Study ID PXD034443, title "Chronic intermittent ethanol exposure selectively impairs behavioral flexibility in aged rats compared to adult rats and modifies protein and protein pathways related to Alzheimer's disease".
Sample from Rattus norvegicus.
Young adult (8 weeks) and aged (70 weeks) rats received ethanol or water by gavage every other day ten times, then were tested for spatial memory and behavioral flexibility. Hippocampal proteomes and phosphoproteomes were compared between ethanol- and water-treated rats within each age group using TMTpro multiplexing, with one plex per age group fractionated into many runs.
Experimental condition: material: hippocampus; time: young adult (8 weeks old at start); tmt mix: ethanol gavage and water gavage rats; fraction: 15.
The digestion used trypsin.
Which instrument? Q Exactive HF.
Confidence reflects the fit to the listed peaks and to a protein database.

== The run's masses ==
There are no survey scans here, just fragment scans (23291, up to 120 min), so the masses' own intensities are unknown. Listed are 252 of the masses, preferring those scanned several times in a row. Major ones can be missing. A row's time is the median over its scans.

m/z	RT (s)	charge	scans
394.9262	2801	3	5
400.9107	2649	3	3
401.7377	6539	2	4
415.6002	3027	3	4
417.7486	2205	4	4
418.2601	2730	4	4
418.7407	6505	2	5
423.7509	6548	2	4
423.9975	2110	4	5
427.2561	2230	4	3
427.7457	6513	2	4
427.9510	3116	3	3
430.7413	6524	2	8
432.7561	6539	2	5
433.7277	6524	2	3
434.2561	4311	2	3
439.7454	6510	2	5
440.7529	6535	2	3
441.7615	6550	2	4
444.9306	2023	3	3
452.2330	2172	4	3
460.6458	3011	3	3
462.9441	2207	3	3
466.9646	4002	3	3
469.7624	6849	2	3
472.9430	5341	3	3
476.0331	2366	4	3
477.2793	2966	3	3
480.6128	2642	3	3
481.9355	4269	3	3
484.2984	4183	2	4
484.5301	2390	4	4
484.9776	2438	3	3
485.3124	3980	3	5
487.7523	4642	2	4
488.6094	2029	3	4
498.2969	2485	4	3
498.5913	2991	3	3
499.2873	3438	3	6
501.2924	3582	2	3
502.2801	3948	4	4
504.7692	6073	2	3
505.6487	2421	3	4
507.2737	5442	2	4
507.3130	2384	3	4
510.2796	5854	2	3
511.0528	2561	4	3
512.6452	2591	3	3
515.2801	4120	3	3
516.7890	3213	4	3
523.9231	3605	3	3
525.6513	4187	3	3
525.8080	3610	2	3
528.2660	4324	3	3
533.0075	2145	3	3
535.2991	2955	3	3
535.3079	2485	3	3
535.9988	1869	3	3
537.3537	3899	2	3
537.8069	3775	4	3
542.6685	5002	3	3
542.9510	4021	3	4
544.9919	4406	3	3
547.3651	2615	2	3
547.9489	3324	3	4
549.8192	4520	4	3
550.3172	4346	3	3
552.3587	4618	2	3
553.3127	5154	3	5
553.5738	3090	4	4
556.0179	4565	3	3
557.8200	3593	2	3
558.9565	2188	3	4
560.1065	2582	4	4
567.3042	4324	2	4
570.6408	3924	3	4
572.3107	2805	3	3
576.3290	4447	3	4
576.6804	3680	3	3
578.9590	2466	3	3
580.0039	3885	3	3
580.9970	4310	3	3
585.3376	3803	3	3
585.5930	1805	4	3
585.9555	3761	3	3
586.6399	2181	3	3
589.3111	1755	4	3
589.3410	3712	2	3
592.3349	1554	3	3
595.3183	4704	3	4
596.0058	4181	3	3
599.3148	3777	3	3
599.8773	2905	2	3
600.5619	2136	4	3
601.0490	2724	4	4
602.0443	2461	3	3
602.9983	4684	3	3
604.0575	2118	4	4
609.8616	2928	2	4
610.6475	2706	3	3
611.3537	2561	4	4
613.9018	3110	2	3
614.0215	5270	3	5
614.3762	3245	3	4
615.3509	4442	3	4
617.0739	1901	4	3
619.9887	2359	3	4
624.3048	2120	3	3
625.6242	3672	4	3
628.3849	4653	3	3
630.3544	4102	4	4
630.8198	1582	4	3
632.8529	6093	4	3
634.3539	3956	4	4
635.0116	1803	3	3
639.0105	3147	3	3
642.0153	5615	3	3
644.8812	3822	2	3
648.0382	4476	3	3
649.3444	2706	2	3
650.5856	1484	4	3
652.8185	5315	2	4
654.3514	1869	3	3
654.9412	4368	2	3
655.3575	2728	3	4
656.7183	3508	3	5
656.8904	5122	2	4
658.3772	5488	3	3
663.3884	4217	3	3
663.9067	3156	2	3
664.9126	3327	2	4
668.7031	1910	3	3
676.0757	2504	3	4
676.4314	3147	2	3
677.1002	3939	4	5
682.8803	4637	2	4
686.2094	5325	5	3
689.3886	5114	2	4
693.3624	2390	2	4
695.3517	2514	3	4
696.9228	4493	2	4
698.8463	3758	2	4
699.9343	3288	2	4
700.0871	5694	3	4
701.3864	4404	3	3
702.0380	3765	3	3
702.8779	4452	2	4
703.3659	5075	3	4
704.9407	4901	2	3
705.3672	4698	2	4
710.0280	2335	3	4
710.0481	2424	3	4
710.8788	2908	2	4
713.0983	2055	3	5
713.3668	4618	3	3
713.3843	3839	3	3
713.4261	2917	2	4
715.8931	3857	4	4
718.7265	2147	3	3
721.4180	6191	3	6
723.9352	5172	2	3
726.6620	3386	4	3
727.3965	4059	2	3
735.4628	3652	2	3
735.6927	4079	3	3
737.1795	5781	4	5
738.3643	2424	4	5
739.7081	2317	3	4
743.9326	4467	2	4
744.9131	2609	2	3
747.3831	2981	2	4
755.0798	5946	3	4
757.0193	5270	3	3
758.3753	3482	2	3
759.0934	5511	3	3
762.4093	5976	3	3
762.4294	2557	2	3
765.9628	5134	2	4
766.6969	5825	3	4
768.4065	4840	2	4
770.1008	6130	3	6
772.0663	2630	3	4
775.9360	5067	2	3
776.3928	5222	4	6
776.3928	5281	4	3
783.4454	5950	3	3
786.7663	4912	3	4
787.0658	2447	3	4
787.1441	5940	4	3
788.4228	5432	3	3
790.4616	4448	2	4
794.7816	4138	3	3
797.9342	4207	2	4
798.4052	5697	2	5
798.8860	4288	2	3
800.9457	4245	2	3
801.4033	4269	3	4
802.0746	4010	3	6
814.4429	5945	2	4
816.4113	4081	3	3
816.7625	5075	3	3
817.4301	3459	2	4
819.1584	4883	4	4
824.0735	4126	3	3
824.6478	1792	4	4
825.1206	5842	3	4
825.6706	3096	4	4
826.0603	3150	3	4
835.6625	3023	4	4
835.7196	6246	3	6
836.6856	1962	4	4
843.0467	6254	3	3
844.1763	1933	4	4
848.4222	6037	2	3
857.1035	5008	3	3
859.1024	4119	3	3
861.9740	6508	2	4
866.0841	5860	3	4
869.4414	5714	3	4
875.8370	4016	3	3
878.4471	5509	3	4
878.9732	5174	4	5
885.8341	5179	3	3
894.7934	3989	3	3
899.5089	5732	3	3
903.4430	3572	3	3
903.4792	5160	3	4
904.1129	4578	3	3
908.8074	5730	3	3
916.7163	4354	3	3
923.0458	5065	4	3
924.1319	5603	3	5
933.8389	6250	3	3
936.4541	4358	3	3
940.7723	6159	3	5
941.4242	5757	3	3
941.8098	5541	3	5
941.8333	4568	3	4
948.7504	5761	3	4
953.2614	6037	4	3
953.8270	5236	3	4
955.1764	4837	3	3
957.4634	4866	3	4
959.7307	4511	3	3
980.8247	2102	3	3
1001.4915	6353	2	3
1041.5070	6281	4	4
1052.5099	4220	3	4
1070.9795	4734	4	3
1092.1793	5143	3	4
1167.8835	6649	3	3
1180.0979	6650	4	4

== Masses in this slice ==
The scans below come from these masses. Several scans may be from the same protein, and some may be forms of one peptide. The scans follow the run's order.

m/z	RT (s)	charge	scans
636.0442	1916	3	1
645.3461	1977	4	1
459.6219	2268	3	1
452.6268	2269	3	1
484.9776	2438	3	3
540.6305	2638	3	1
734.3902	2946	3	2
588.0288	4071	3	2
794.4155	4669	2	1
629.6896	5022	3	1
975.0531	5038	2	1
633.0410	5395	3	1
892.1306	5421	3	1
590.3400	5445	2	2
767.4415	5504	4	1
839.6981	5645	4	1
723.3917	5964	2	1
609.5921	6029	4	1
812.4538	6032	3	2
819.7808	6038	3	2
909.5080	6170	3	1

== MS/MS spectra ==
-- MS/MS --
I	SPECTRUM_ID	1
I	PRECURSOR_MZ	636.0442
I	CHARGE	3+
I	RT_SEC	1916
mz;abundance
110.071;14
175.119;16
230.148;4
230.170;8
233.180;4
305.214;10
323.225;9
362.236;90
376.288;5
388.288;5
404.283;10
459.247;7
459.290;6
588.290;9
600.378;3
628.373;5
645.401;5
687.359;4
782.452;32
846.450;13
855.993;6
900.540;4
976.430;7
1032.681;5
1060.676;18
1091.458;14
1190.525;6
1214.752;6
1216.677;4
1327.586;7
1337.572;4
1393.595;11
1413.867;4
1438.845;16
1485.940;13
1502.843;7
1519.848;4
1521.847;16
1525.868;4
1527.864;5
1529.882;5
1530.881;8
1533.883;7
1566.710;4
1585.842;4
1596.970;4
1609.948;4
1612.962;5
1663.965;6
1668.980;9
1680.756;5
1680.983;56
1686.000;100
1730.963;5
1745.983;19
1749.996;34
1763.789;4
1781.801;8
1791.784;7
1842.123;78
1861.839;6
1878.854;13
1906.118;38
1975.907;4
Peak identities:
y1: 175.119
y8: 846.450
y11: 1502.843
b1: 404.283
b3: 628.373
b4: 1060.676
y8-64: 782.452
y9-64: 1214.752
y11-64: 1438.845
b10-64: 1596.970
a1: 376.288
a3: 600.378
a4: 1032.681
precursor: 1906.118
imm H: 110.071
tag ion: 305.214
Top candidate: (tmtpro)-VSHK(tmtpro)PSGLVM(ox)AR
Assignment confidence: probable
Other candidates: n/a
Protein: Dual specificity mitogen-activated protein kinase kinase 1 (Map2k1, Q01986)

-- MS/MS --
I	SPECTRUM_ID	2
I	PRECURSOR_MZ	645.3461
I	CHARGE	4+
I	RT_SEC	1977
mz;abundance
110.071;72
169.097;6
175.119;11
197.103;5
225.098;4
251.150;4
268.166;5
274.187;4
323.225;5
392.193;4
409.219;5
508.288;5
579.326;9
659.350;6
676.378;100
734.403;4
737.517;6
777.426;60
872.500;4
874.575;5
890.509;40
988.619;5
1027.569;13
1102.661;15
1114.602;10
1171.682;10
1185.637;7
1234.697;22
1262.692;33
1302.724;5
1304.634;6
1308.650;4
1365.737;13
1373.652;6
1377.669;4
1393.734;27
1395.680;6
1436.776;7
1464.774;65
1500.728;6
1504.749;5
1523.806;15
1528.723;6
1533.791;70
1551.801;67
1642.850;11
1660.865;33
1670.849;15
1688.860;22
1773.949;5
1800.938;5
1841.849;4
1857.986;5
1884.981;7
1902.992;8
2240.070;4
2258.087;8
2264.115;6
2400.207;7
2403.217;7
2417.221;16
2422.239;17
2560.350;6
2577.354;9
Peak identities:
y1: 175.119
y3: 409.219
y4: 508.288
y5: 579.326
y6: 676.378
y7: 777.426
y8: 890.509
y9: 1027.569
y10: 1114.602
y11: 1185.637
y16: 1841.849
b1: 737.517
b2: 874.575
b3: 988.619
b4: 1102.661
b5: 1262.692
b6: 1393.734
b7: 1464.774
b8: 1551.801
b9: 1688.860
b11: 1902.992
y3-17: 392.193
y6-17: 659.350
y8-18: 872.500
b8-18: 1533.791
b9-18: 1670.849
b11-18: 1884.981
a5: 1234.697
a6: 1365.737
a7: 1436.776
a8: 1523.806
a9: 1660.865
PA internal: 169.097
SH-28 internal: 197.103
SH internal: 225.098
HL internal: 251.150
PAV internal: 268.166
imm H: 110.071
Top candidate: (tmtpro)-K(tmtpro)HNNC(cam)MASHLTPAVYAR
Assignment confidence: confident
Other candidates: n/a
Protein: Creatine kinase U-type, mitochondrial (Ckmt1, P25809)

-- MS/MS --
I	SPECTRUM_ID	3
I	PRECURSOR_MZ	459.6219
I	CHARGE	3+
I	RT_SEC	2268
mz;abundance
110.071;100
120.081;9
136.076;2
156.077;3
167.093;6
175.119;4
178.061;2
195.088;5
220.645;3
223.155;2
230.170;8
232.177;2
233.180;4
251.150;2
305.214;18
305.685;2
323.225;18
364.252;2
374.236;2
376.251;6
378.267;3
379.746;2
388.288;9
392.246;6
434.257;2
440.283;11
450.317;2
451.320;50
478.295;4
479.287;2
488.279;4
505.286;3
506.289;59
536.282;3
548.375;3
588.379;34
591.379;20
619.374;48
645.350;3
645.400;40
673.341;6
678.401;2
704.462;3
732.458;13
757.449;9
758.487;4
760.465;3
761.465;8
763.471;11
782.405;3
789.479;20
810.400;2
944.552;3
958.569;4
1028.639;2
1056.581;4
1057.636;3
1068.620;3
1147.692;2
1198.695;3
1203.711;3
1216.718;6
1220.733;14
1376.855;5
Peak identities:
y1: 451.320
y2: 588.379
y3: 645.400
y4: 758.487
y4^2+: 379.746
b1: 392.246
b2: 506.289
b3: 619.374
b4: 732.458
b5: 789.479
b2-18: 488.279
a1: 364.252
a2: 478.295
a3: 591.379
a4: 704.462
precursor: 1376.855
GH-28 internal: 167.093
GH internal: 195.088
imm H: 110.071
tag ion: 305.214
Top candidate: (tmtpro)-SNLLGHK(tmtpro)
Assignment confidence: confident
Other candidates: n/a
Protein: Ubiquitin carboxyl-terminal hydrolase 8 (Usp8, D3ZN39)

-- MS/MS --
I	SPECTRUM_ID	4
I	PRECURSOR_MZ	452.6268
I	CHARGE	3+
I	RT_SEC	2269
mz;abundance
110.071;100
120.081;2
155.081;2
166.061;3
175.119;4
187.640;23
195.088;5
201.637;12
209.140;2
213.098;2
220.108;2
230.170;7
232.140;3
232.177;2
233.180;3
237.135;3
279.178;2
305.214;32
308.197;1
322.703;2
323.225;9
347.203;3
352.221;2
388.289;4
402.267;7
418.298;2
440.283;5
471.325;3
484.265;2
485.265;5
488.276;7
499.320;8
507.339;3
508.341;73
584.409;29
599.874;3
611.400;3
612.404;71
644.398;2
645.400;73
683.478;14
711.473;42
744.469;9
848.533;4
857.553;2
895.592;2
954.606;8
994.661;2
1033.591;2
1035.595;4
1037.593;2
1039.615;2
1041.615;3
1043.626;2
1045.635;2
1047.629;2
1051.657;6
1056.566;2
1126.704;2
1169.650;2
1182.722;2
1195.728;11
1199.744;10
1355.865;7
Peak identities:
y2: 508.341
y3: 645.400
y4: 744.469
y5: 857.553
y6: 954.606
b1: 402.267
b2: 499.320
b3: 612.404
b4: 711.473
b5: 848.533
a2: 471.325
a3: 584.409
a4: 683.478
precursor: 1355.865
HG internal: 195.088
VH-28 internal: 209.140
VH internal: 237.135
imm H: 110.071
tag ion: 305.214
Top candidate: (tmtpro)-PPLVHGK(tmtpro)
Assignment confidence: confident
Other candidates: n/a
Protein: Creatine kinase U-type, mitochondrial (Ckmt1, P25809)

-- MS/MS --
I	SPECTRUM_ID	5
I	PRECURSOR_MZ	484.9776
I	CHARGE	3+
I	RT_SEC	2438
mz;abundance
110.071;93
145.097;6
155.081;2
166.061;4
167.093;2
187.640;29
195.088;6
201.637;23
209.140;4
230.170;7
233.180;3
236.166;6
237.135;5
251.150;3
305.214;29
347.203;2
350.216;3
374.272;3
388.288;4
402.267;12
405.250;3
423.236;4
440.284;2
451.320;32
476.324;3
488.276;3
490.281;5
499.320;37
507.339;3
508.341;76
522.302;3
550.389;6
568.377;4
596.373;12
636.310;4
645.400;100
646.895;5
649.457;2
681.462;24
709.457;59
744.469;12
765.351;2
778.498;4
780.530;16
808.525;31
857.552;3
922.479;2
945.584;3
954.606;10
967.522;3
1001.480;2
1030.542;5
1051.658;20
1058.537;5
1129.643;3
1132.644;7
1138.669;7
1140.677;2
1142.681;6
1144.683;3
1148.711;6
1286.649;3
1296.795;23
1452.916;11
Compared with scan 4, the neutral mass is about 97.05 Da heavier. The peaks in common include that scan's b1, b2, y2, y3, y4, y5 and y6. Shifted by that mass: that scan's b3 to 709.457 (b4 here), b4 to 808.525 (b5 here), b5 to 945.584 (b6 here).
Peak identities:
y1: 451.320
y2: 508.341
y3: 645.400
y4: 744.469
y5: 857.552
y6: 954.606
y7: 1051.658
b1: 402.267
b2: 499.320
b3: 596.373
b4: 709.457
b5: 808.525
b6: 945.584
a1: 374.272
a3: 568.377
a4: 681.462
a5: 780.530
precursor: 1452.916
HG-28 internal: 167.093
HG internal: 195.088
VH-28 internal: 209.140
VH internal: 237.135
LVH internal: 350.216
imm H: 110.071
tag ion: 305.214
Top candidate: (tmtpro)-PPPLVHGK(tmtpro)
Assignment confidence: confident
Other candidates: n/a
Protein: Creatine kinase U-type, mitochondrial (Ckmt1, P25809)

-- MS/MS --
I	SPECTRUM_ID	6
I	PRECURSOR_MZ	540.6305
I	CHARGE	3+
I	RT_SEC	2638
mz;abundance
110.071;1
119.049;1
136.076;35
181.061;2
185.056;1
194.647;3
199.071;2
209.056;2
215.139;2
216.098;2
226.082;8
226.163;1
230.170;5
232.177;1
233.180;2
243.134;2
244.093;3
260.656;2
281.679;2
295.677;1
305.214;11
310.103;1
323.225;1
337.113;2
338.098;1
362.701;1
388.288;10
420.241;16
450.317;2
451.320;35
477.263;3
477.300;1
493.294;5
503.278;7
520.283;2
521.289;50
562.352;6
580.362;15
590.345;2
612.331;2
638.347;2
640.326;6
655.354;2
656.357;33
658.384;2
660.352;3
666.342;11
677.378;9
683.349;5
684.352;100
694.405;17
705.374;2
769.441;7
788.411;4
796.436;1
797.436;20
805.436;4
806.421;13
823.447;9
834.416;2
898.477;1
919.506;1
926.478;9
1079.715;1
Peak identities:
y1: 451.320
y1^2+: 226.163
y2: 580.362
y3: 694.405
y4: 823.447
b1: 420.241
b2: 521.289
b3: 684.352
b4: 797.436
b5: 926.478
y2-18: 562.352
y2-18^2+: 281.679
y3-17: 677.378
y4-18: 805.436
y4-17: 806.421
y5-17: 919.506
b2-18: 503.278
b3-18: 666.342
a2: 493.294
a3: 656.357
a4: 769.441
a5: 898.477
IE-28 internal: 215.139
EN-28 internal: 216.098
EN-18 internal: 226.082
IE internal: 243.134
EN internal: 244.093
imm Y: 136.076
tag ion: 305.214
Top candidate: (tmtpro)-DTYIENEK(tmtpro)
Assignment confidence: confident
Other candidates: n/a
Protein: Dolichyl-diphosphooligosaccharide--protein glycosyltransferase subunit 1 (Rpn1, P07153)

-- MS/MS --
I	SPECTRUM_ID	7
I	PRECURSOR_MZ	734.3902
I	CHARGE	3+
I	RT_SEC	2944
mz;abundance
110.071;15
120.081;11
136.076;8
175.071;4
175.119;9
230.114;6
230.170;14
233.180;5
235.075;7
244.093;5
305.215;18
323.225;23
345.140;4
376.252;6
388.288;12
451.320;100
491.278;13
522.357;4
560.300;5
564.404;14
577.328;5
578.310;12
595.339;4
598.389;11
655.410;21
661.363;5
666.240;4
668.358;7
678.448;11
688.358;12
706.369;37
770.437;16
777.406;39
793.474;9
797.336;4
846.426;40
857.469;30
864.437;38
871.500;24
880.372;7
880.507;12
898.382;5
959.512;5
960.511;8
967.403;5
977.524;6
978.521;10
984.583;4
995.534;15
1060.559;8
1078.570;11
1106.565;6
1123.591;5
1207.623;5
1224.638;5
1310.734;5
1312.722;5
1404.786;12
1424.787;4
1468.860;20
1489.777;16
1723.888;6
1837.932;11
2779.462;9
Peak identities:
y1: 451.320
y2: 564.404
y3: 678.448
y4: 793.474
y5: 880.507
y6: 995.534
y7: 1123.591
y8: 1224.638
b1: 376.252
b2: 491.278
b3: 578.310
b4: 706.369
b5: 777.406
b6: 864.437
b7: 977.524
b8: 1078.570
y7-17: 1106.565
y8-17: 1207.623
b3-18: 560.300
b4-18: 688.358
b6-18: 846.426
b7-18: 959.512
b8-18: 1060.559
TQ internal: 230.114
QD internal: 244.093
TQD internal: 345.140
tag ion: 305.215
Top candidate: (tmtpro)-ADSQASLTQDSDNIK(tmtpro)
Assignment confidence: confident
Other candidates: n/a
Protein: Nipped-B protein (Nipbl, A0A0G2K0J4)

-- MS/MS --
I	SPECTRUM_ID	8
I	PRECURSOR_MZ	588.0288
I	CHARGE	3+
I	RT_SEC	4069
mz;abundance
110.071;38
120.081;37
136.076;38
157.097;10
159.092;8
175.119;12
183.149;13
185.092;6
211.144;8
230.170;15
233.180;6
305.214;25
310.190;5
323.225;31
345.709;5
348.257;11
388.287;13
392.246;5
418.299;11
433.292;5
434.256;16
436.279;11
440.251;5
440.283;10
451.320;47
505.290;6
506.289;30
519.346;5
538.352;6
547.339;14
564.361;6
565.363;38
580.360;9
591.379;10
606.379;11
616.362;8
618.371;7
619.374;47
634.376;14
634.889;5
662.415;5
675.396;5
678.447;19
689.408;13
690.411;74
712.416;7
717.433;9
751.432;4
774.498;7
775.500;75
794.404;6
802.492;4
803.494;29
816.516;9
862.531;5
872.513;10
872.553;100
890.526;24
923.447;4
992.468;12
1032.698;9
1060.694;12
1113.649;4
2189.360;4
Peak identities:
y1: 451.320
y2: 565.363
y3: 678.447
y4: 775.500
y5: 872.553
b1: 392.246
b2: 506.289
b3: 619.374
b4: 690.411
b5: 803.494
b6: 890.526
b6-18: 872.513
a3: 591.379
a4: 662.415
a6: 862.531
SP-28 internal: 157.097
PL-28 internal: 183.149
SP internal: 185.092
PL internal: 211.144
tag ion: 305.214
Top candidate: (tmtpro)-SNLALSPPLNK(tmtpro)
Assignment confidence: confident
Other candidates: n/a
Protein: Intraflagellar transport protein 22 homolog (Ift22, Q5FVJ7)

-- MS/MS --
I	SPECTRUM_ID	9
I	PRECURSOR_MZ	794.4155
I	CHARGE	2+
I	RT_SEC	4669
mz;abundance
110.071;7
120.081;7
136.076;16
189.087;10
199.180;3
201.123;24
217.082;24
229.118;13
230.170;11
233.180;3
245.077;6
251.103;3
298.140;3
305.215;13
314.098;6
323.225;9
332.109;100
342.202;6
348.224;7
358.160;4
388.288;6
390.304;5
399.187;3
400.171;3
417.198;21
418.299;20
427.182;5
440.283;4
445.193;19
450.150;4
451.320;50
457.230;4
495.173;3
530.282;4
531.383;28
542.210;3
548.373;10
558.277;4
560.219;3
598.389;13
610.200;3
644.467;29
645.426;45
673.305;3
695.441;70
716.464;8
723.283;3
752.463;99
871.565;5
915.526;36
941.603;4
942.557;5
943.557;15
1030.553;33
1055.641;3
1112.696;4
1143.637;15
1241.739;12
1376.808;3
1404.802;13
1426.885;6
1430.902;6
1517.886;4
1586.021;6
Peak identities:
y1: 451.320
y2: 598.389
y3: 695.441
y4: 752.463
y5: 915.526
y6: 1030.553
y7: 1143.637
b2: 217.082
b3: 332.109
b4: 445.193
b5: 558.277
b6: 673.305
b3-18: 314.098
b4-18: 427.182
a2: 189.087
a4: 417.198
a5: 530.282
DI-28 internal: 201.123
DI internal: 229.118
ED internal: 245.077
DIL internal: 342.202
EDI internal: 358.160
DILD internal: 457.230
imm F: 120.081
imm Y: 136.076
tag ion: 305.215
Top candidate: SEDILDYGPFK(tmtpro)
Assignment confidence: confident
Other candidates: n/a
Protein: Dolichyl-diphosphooligosaccharide--protein glycosyltransferase subunit 1 (Rpn1, P07153)

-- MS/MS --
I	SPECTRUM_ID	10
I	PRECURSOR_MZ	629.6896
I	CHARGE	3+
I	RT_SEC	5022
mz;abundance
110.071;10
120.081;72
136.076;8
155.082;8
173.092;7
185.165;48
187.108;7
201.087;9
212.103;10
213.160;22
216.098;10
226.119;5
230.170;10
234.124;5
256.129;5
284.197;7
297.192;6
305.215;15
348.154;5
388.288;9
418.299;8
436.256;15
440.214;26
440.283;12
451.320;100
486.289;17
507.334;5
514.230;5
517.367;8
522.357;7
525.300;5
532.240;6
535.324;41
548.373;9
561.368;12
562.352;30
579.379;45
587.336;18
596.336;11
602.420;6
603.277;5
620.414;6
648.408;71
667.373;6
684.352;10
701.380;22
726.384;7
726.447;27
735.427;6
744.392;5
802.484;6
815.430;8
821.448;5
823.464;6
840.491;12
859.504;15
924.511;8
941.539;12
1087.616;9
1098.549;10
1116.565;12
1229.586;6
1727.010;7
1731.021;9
Peak identities:
y1: 451.320
y2: 579.379
y3: 726.447
y4: 840.491
y5: 941.539
b2: 213.160
b3: 284.197
y2-18: 561.368
y2-17: 562.352
y4-17: 823.464
y5-17: 924.511
b7-18: 744.392
b8-18: 815.430
a2: 185.165
TA-18 internal: 155.082
TA internal: 173.092
AE internal: 201.087
TN internal: 216.098
AEF internal: 348.154
imm F: 120.081
tag ion: 305.215
Top candidate: LVAEFTTALTNFQK(tmtpro)
Assignment confidence: confident
Other candidates: n/a
Protein: Syntaxin-7 (Stx7, O70257)

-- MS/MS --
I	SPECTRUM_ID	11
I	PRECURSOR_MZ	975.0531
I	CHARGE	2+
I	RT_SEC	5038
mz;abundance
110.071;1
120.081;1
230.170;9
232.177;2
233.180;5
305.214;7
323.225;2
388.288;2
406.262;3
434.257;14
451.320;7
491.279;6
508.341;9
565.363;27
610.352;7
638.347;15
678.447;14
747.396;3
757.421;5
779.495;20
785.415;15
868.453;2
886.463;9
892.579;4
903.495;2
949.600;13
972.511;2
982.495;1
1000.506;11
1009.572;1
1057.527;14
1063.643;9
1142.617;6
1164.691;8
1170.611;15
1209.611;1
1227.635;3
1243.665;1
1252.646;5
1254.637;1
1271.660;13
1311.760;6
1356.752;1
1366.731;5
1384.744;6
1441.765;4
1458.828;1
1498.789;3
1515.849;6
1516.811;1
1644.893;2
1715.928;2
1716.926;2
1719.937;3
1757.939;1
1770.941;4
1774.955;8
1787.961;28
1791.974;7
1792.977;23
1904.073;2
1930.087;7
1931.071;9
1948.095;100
Peak identities:
y1: 451.320
y2: 508.341
y3: 565.363
y4: 678.447
y5: 779.495
y6: 892.579
y7: 949.600
y8: 1063.643
y9: 1164.691
y10: 1311.760
y11: 1458.828
y12: 1515.849
b1: 434.257
b2: 491.279
b3: 638.347
b4: 785.415
b5: 886.463
b6: 1000.506
b7: 1057.527
b8: 1170.611
b9: 1271.660
b10: 1384.744
b11: 1441.765
b12: 1498.789
b5-18: 868.453
b6-18: 982.495
b9-17: 1254.637
b10-18: 1366.731
a1: 406.262
a3: 610.352
a4: 757.421
a6: 972.511
a8: 1142.617
a9: 1243.665
a10: 1356.752
imm F: 120.081
tag ion: 305.214
Top candidate: (tmtpro)-EGFFTNGLTLGGK(tmtpro)
Assignment confidence: confident
Other candidates: n/a
Protein: Profilin-2 (Pfn2, Q9EPC6)

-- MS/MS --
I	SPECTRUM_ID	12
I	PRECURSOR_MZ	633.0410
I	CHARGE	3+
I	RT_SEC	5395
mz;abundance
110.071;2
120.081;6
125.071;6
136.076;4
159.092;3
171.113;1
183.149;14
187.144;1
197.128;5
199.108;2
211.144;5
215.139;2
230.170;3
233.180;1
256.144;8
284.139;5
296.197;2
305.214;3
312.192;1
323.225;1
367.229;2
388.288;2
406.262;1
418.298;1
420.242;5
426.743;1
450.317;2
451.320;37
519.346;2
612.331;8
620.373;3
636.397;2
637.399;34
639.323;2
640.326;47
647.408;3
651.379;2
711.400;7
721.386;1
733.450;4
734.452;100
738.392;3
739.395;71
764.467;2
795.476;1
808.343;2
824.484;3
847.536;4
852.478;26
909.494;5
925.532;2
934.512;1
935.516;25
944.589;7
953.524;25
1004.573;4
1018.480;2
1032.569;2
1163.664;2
Peak identities:
y1: 451.320
y2: 637.399
y3: 734.452
y4: 847.536
y5: 944.589
b1: 420.242
b3: 640.326
b4: 739.395
b5: 852.478
b6: 953.524
b8: 1163.664
y2-17: 620.373
b4-18: 721.386
b6-18: 935.516
b7-18: 1032.569
a3: 612.331
a4: 711.400
a5: 824.484
a6: 925.532
TP-28 internal: 171.113
PL-28 internal: 183.149
LT-28 internal: 187.144
LT-18 internal: 197.128
TP internal: 199.108
PL internal: 211.144
LT internal: 215.139
PW-28 internal: 256.144
PW internal: 284.139
LTP internal: 312.192
imm Y: 136.076
imm W: 159.092
tag ion: 305.214
Top candidate: (tmtpro)-DGYVLTPLPWK(tmtpro)
Assignment confidence: confident
Other candidates: n/a
Protein: Family with sequence similarity 171, member B (Fam171b, D3ZTG3)

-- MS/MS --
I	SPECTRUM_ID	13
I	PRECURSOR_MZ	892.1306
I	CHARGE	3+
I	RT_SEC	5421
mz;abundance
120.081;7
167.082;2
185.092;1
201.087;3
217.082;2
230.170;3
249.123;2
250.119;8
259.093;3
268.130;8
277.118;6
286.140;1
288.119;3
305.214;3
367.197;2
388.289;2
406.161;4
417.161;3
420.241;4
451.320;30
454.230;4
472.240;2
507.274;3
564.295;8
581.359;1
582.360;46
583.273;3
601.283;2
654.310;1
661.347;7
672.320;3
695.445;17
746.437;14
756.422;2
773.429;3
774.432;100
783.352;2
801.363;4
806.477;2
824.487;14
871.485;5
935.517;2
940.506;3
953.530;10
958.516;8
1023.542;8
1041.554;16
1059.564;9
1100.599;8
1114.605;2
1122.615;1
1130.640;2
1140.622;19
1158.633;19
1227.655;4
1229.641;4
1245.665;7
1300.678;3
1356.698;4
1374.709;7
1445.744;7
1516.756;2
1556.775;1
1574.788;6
Peak identities:
y1: 451.320
y2: 582.360
y3: 695.445
y4: 824.487
y5: 953.530
y6: 1100.599
y7: 1229.641
y8: 1300.678
y10: 1516.756
b1: 420.241
b2: 507.274
b3: 564.295
b4: 661.347
b5: 774.432
b6: 871.485
b7: 958.516
b8: 1059.564
b9: 1158.633
b10: 1245.665
b11: 1374.709
b12: 1445.744
b13: 1574.788
y4-18: 806.477
y5-18: 935.517
b5-18: 756.422
b7-18: 940.506
b8-18: 1041.554
b9-18: 1140.622
b10-18: 1227.655
b11-18: 1356.698
b13-18: 1556.775
a5: 746.437
a9: 1130.640
PS-18 internal: 167.082
PS internal: 185.092
EA internal: 201.087
SE internal: 217.082
EF-28 internal: 249.123
EE internal: 259.093
PST-18 internal: 268.130
EF internal: 277.118
PST internal: 286.140
SEA internal: 288.119
EFE internal: 406.161
SEAE internal: 417.161
PSTVS internal: 472.240
PSTVSE internal: 601.283
imm F: 120.081
tag ion: 305.214
Top candidate: (tmtpro)-DSGPLPSTVSEAEFEEIMK(tmtpro)
Assignment confidence: confident
Other candidates: n/a
Protein: Cleavage and polyadenylation specificity factor subunit 7 (Cpsf7, Q5XI29)

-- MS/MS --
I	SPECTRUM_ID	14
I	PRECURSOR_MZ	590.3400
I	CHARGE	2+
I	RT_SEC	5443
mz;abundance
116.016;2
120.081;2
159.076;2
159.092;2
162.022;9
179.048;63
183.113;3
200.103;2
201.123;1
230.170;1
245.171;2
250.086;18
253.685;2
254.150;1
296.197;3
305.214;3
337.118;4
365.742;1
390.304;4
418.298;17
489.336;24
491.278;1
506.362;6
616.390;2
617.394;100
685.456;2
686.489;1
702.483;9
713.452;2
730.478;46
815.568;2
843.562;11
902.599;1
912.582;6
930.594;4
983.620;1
Peak identities:
y1: 179.048
y2: 250.086
y3: 337.118
b1: 418.298
b2: 489.336
b3: 617.394
b4: 730.478
b5: 843.562
b6: 930.594
b4-17: 713.452
b6-18: 912.582
b7-18: 983.620
a1: 390.304
a4: 702.483
a5: 815.568
a6: 902.599
SA internal: 159.076
LS-18 internal: 183.113
AQ internal: 200.103
LS internal: 201.123
tag ion: 305.214
Top candidate: (tmtpro)-LAQILSAC(cam)
Assignment confidence: confident
Other candidates: n/a
Protein: Protein-serine O-palmitoleoyltransferase porcupine (Porcn, A0A8I5Y6B0)

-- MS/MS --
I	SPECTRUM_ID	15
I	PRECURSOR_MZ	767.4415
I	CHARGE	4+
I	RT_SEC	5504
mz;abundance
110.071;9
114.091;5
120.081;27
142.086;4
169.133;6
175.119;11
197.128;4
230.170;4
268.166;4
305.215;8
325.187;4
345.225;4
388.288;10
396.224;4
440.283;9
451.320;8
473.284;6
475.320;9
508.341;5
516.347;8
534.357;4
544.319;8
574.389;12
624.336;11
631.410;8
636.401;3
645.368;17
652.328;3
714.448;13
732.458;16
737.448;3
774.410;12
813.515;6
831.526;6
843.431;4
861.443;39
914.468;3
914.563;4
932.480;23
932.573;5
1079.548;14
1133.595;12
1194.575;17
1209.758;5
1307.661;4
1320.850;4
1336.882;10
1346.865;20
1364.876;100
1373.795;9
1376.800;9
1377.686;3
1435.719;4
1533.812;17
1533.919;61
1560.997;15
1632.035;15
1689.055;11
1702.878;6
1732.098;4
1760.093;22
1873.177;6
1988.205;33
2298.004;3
Peak identities:
y1: 175.119
y3: 345.225
y4: 473.284
y5: 544.319
y6: 645.368
y7: 774.410
y8: 861.443
y9: 932.480
y10: 1079.548
y11: 1194.575
y12: 1307.661
y14: 1435.719
y17: 1702.878
b2: 475.320
b3: 574.389
b4: 631.410
b5: 732.458
b6: 831.526
b7: 932.573
b8: 1364.876
b10: 1560.997
b11: 1632.035
b12: 1689.055
b13: 1760.093
b14: 1873.177
b15: 1988.205
y8-18: 843.431
y9-18: 914.468
b5-18: 714.448
b6-18: 813.515
b7-18: 914.563
b8-18: 1346.865
a8: 1336.882
a13: 1732.098
PV-28 internal: 169.133
PV internal: 197.128
PVA internal: 268.166
PVAG internal: 325.187
PVAGA internal: 396.224
TK(tmtpro)-18 internal: 516.347
TK(tmtpro) internal: 534.357
imm F: 120.081
tag ion: 305.215
Top candidate: (tmtpro)-GLVGTVTK(tmtpro)PVAGALDFASETAQAVR
Assignment confidence: confident
Other candidates: n/a
Protein: Vacuolar protein sorting 13 homolog D (Vps13d, A0A8I6GHP9)

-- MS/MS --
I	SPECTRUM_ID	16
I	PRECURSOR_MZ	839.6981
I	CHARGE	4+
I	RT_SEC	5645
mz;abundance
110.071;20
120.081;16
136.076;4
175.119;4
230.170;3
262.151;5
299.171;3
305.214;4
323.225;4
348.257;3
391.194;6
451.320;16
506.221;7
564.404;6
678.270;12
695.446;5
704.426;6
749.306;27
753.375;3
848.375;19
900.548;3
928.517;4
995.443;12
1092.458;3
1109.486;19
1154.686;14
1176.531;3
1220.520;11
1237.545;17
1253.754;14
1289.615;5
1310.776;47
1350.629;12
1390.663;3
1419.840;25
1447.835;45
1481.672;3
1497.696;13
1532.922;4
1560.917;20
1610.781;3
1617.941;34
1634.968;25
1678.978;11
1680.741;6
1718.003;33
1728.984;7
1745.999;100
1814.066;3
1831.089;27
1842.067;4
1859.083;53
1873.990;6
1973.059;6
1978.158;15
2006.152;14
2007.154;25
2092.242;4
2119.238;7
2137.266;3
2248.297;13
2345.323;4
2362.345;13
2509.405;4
Peak identities:
y1: 175.119
y2: 262.151
y3: 391.194
y4: 506.221
y6: 678.270
y7: 749.306
y8: 848.375
y9: 995.443
y10: 1109.486
y11: 1237.545
y12: 1350.629
y13: 1497.696
y14: 1610.781
b6: 928.517
b8: 1154.686
b9: 1253.754
b10: 1310.776
b11: 1447.835
b12: 1560.917
b13: 1617.941
b14: 1745.999
b15: 1859.083
b16: 2006.152
b17: 2119.238
y10-17: 1092.458
y11-17: 1220.520
b14-17: 1728.984
b15-17: 1842.067
a11: 1419.840
a12: 1532.922
a14: 1718.003
a15: 1831.089
a16: 1978.158
LGQ internal: 299.171
imm H: 110.071
imm F: 120.081
tag ion: 305.214
b16 iso1: 2007.154
Top candidate: (tmtpro)-RPGSPELLVGHLGQIFIQNFVAGDDESR
Assignment confidence: confident
Other candidates: n/a
Protein: Vacuolar protein sorting 13 homolog D (Vps13d, A0A8I6GHP9)

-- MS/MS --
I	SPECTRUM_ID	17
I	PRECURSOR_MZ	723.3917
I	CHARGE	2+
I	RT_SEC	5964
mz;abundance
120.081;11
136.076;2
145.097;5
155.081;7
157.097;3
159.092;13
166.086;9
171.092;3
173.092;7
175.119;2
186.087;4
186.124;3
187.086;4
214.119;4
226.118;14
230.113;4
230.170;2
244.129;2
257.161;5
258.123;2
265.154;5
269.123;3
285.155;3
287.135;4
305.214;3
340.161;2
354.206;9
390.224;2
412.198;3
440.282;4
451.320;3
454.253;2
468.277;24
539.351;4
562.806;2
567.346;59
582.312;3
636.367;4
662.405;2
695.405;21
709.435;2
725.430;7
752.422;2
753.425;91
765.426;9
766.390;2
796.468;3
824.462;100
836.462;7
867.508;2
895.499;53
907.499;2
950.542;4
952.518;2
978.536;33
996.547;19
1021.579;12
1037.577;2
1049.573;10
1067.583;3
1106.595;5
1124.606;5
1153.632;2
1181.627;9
Peak identities:
y1: 166.086
y2: 265.154
b1: 468.277
b2: 567.346
b3: 753.425
b4: 824.462
b5: 895.499
b6: 996.547
b7: 1067.583
b8: 1124.606
b9: 1181.627
b6-18: 978.536
b7-18: 1049.573
b8-18: 1106.595
a1: 440.282
a2: 539.351
a3: 725.430
a4: 796.468
a5: 867.508
a9: 1153.632
AT-28 internal: 145.097
AT-18 internal: 155.081
GV internal: 157.097
AT internal: 173.092
AGG internal: 186.087
GGV internal: 214.119
AAT-18 internal: 226.118
TAG internal: 230.113
AAT internal: 244.129
WA internal: 258.123
AGGV internal: 285.155
TAGG internal: 287.135
imm F: 120.081
imm Y: 136.076
imm W: 159.092
tag ion: 305.214
Top candidate: (tmtpro)-YVWAATAGGVF
Assignment confidence: confident
Other candidates: n/a
Protein: Profilin-2 (Pfn2, Q9EPC6)

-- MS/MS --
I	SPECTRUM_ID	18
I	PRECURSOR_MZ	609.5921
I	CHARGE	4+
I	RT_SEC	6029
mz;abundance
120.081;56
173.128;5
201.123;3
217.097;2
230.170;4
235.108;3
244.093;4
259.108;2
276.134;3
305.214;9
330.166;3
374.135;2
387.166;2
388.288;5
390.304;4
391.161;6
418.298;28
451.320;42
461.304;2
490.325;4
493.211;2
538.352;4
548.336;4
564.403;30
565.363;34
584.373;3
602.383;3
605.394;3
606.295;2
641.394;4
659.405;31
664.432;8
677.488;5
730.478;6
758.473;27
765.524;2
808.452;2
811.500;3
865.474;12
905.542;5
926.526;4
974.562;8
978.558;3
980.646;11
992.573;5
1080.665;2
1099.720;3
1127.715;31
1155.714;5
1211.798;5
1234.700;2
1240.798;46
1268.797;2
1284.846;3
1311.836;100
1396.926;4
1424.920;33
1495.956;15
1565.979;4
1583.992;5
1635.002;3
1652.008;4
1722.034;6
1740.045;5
Peak identities:
y1: 451.320
y2: 565.363
y3: 664.432
y4: 811.500
y5: 926.526
b1: 418.298
b3: 602.383
b4: 659.405
b5: 758.473
b6: 905.542
b7: 992.573
b9: 1234.700
y2-17: 548.336
b3-18: 584.373
b4-18: 641.394
b7-18: 974.562
a1: 390.304
a5: 730.478
SLE internal: 330.166
FQD internal: 391.161
imm F: 120.081
tag ion: 305.214
Top candidate: (tmtpro)-LPSGVFSLEFQDFVNK(tmtpro)
Assignment confidence: confident
Other candidates: n/a
Protein: Dual specificity mitogen-activated protein kinase kinase 1 (Map2k1, Q01986)

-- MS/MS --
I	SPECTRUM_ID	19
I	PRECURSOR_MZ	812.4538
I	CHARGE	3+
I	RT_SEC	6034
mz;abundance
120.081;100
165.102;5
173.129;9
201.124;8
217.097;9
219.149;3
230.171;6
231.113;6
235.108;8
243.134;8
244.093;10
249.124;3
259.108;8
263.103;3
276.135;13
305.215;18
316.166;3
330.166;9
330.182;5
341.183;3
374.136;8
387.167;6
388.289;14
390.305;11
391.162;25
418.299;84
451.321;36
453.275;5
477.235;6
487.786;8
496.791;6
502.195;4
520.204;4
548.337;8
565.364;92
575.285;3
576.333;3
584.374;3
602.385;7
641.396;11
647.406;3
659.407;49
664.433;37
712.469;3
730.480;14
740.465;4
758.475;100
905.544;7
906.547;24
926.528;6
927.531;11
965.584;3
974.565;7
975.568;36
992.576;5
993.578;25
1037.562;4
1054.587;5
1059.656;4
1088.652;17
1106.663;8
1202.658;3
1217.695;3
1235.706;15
Same neutral mass as scan 18, in a different charge state and at about the same time. Shared peaks include scan 18's b4, b5, b6, b7, y1, y2, y3 and y5.
Peak identities:
y1: 451.321
y2: 565.364
y3: 664.433
y5: 926.528
y6: 1054.587
b1: 418.299
b3: 602.385
b4: 659.407
b5: 758.475
b6: 905.544
b7: 992.576
y2-17: 548.337
y3-17: 647.406
y6-17: 1037.562
b3-18: 584.374
b4-18: 641.396
b5-18: 740.465
b7-18: 974.565
a1: 390.305
a5: 730.480
SL-28 internal: 173.129
SL internal: 201.124
FS-18 internal: 217.097
FS internal: 235.108
LE internal: 243.134
QD internal: 244.093
DF internal: 263.103
FQ internal: 276.135
SLE internal: 330.166
PSGV internal: 341.183
FQD internal: 391.162
FSLE internal: 477.235
EFQD internal: 520.204
PSGVFS internal: 575.285
imm F: 120.081
tag ion: 305.215
Top candidate: (tmtpro)-LPSGVFSLEFQDFVNK(tmtpro)
Assignment confidence: confident
Other candidates: n/a
Protein: Dual specificity mitogen-activated protein kinase kinase 1 (Map2k1, Q01986)

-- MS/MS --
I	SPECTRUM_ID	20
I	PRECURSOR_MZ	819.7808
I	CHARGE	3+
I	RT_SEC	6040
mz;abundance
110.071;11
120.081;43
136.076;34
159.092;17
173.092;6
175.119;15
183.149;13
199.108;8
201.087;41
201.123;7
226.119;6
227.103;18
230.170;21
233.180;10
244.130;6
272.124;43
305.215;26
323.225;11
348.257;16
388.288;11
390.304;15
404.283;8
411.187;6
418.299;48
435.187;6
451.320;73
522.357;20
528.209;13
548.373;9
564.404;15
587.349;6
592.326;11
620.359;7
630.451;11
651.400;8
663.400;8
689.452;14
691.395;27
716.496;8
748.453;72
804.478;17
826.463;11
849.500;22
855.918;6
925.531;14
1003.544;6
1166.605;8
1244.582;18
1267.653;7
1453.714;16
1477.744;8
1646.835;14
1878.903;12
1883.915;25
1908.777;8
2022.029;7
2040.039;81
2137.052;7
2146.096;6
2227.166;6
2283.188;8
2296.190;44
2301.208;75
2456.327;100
Peak identities: -
Top candidate: not identified

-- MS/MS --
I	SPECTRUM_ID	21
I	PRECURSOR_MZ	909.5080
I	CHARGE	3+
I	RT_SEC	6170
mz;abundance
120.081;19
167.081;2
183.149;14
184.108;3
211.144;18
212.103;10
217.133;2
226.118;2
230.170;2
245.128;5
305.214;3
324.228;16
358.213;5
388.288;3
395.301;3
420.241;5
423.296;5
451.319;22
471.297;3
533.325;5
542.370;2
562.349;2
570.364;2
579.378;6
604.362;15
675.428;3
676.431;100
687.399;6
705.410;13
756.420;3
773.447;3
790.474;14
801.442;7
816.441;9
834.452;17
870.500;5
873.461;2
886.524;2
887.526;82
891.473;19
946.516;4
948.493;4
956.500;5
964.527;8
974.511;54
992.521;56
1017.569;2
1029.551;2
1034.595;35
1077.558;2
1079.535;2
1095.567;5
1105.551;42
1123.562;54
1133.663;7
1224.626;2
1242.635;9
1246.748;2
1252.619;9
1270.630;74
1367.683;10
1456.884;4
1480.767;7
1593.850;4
Peak identities:
y1: 451.319
y2: 579.378
y3: 676.431
y4: 790.474
y5: 887.526
y6: 1034.595
y7: 1133.663
y8: 1246.748
y10: 1456.884
b1: 420.241
b2: 533.325
b3: 604.362
b4: 705.410
b5: 834.452
b6: 891.473
b7: 992.521
b8: 1123.562
b9: 1270.630
b10: 1367.683
b11: 1480.767
b12: 1593.850
y2-17: 562.349
y4-17: 773.447
y5-17: 870.500
y6-17: 1017.569
b4-18: 687.399
b5-18: 816.441
b6-18: 873.461
b7-18: 974.511
b8-18: 1105.551
b9-18: 1252.619
a7: 964.527
a8: 1095.567
a9: 1242.635
PL-28 internal: 183.149
PN-28 internal: 184.108
PL internal: 211.144
PN internal: 212.103
FP-28 internal: 217.133
PQ internal: 226.118
FP internal: 245.128
PLL internal: 324.228
FPL internal: 358.213
PLLV internal: 423.296
FPLL internal: 471.297
PLLVF internal: 570.364
imm F: 120.081
tag ion: 305.214
Top candidate: (tmtpro)-DLATEGTMFPLLVFPNPQK(tmtpro)
Assignment confidence: confident
Other candidates: n/a
Protein: Vacuolar protein sorting 13 homolog D (Vps13d, A0A8I6GHP9)

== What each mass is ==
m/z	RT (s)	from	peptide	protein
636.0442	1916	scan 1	(tmtpro)-VSHK(tmtpro)PSGLVM(ox)AR	Map2k1
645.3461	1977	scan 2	(tmtpro)-K(tmtpro)HNNC(cam)MASHLTPAVYAR	Ckmt1
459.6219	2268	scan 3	(tmtpro)-SNLLGHK(tmtpro)	Usp8
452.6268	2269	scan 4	(tmtpro)-PPLVHGK(tmtpro)	Ckmt1
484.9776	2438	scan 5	(tmtpro)-PPPLVHGK(tmtpro)	Ckmt1
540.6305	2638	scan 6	(tmtpro)-DTYIENEK(tmtpro)	Rpn1
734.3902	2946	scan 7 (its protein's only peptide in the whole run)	(tmtpro)-ADSQASLTQDSDNIK(tmtpro)	Nipbl (rests on one peptide)
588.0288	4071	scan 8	(tmtpro)-SNLALSPPLNK(tmtpro)	Ift22
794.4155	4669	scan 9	SEDILDYGPFK(tmtpro)	Rpn1
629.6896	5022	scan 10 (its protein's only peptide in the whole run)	LVAEFTTALTNFQK(tmtpro)	Stx7 (rests on one peptide)
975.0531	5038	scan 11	(tmtpro)-EGFFTNGLTLGGK(tmtpro)	Pfn2
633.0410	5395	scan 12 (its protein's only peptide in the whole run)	(tmtpro)-DGYVLTPLPWK(tmtpro)	Fam171b (rests on one peptide)
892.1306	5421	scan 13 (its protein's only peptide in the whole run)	(tmtpro)-DSGPLPSTVSEAEFEEIMK(tmtpro)	Cpsf7 (rests on one peptide)
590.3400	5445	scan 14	(tmtpro)-LAQILSAC(cam)	Porcn
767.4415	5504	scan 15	(tmtpro)-GLVGTVTK(tmtpro)PVAGALDFASETAQAVR	Vps13d
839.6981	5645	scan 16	(tmtpro)-RPGSPELLVGHLGQIFIQNFVAGDDESR	Vps13d
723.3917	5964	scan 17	(tmtpro)-YVWAATAGGVF	Pfn2
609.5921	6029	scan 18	(tmtpro)-LPSGVFSLEFQDFVNK(tmtpro)	Map2k1
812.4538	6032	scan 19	(tmtpro)-LPSGVFSLEFQDFVNK(tmtpro)	Map2k1
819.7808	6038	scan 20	unknown	-
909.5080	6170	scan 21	(tmtpro)-DLATEGTMFPLLVFPNPQK(tmtpro)	Vps13d

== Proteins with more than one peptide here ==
- Scans 1, 18 and 19: 2 peptides of Dual specificity mitogen-activated protein kinase kinase 1 (Map2k1, Q01986). These scans cover residues 85-96 and 325-340 of its 393 residues.
- Scans 2, 4 and 5: 3 peptides of Creatine kinase U-type, mitochondrial (Ckmt1, P25809). These scans cover residues 59-75 and 410-417 of its 418 residues.
- Scans 6 and 9: 2 peptides of Dolichyl-diphosphooligosaccharide--protein glycosyltransferase subunit 1 (Rpn1, P07153). These scans cover residues 192-202 and 578-585 of its 605 residues.
- Scans 11 and 17: 2 peptides of Profilin-2 (Pfn2, Q9EPC6). These scans cover residues 30-40 and 57-69 of its 140 residues.
- Scans 15, 16 and 21: 3 peptides of Vacuolar protein sorting 13 homolog D (Vps13d, A0A8I6GHP9). These scans cover residues 560-578, 1393-1420 and 4190-4214 of its 4390 residues.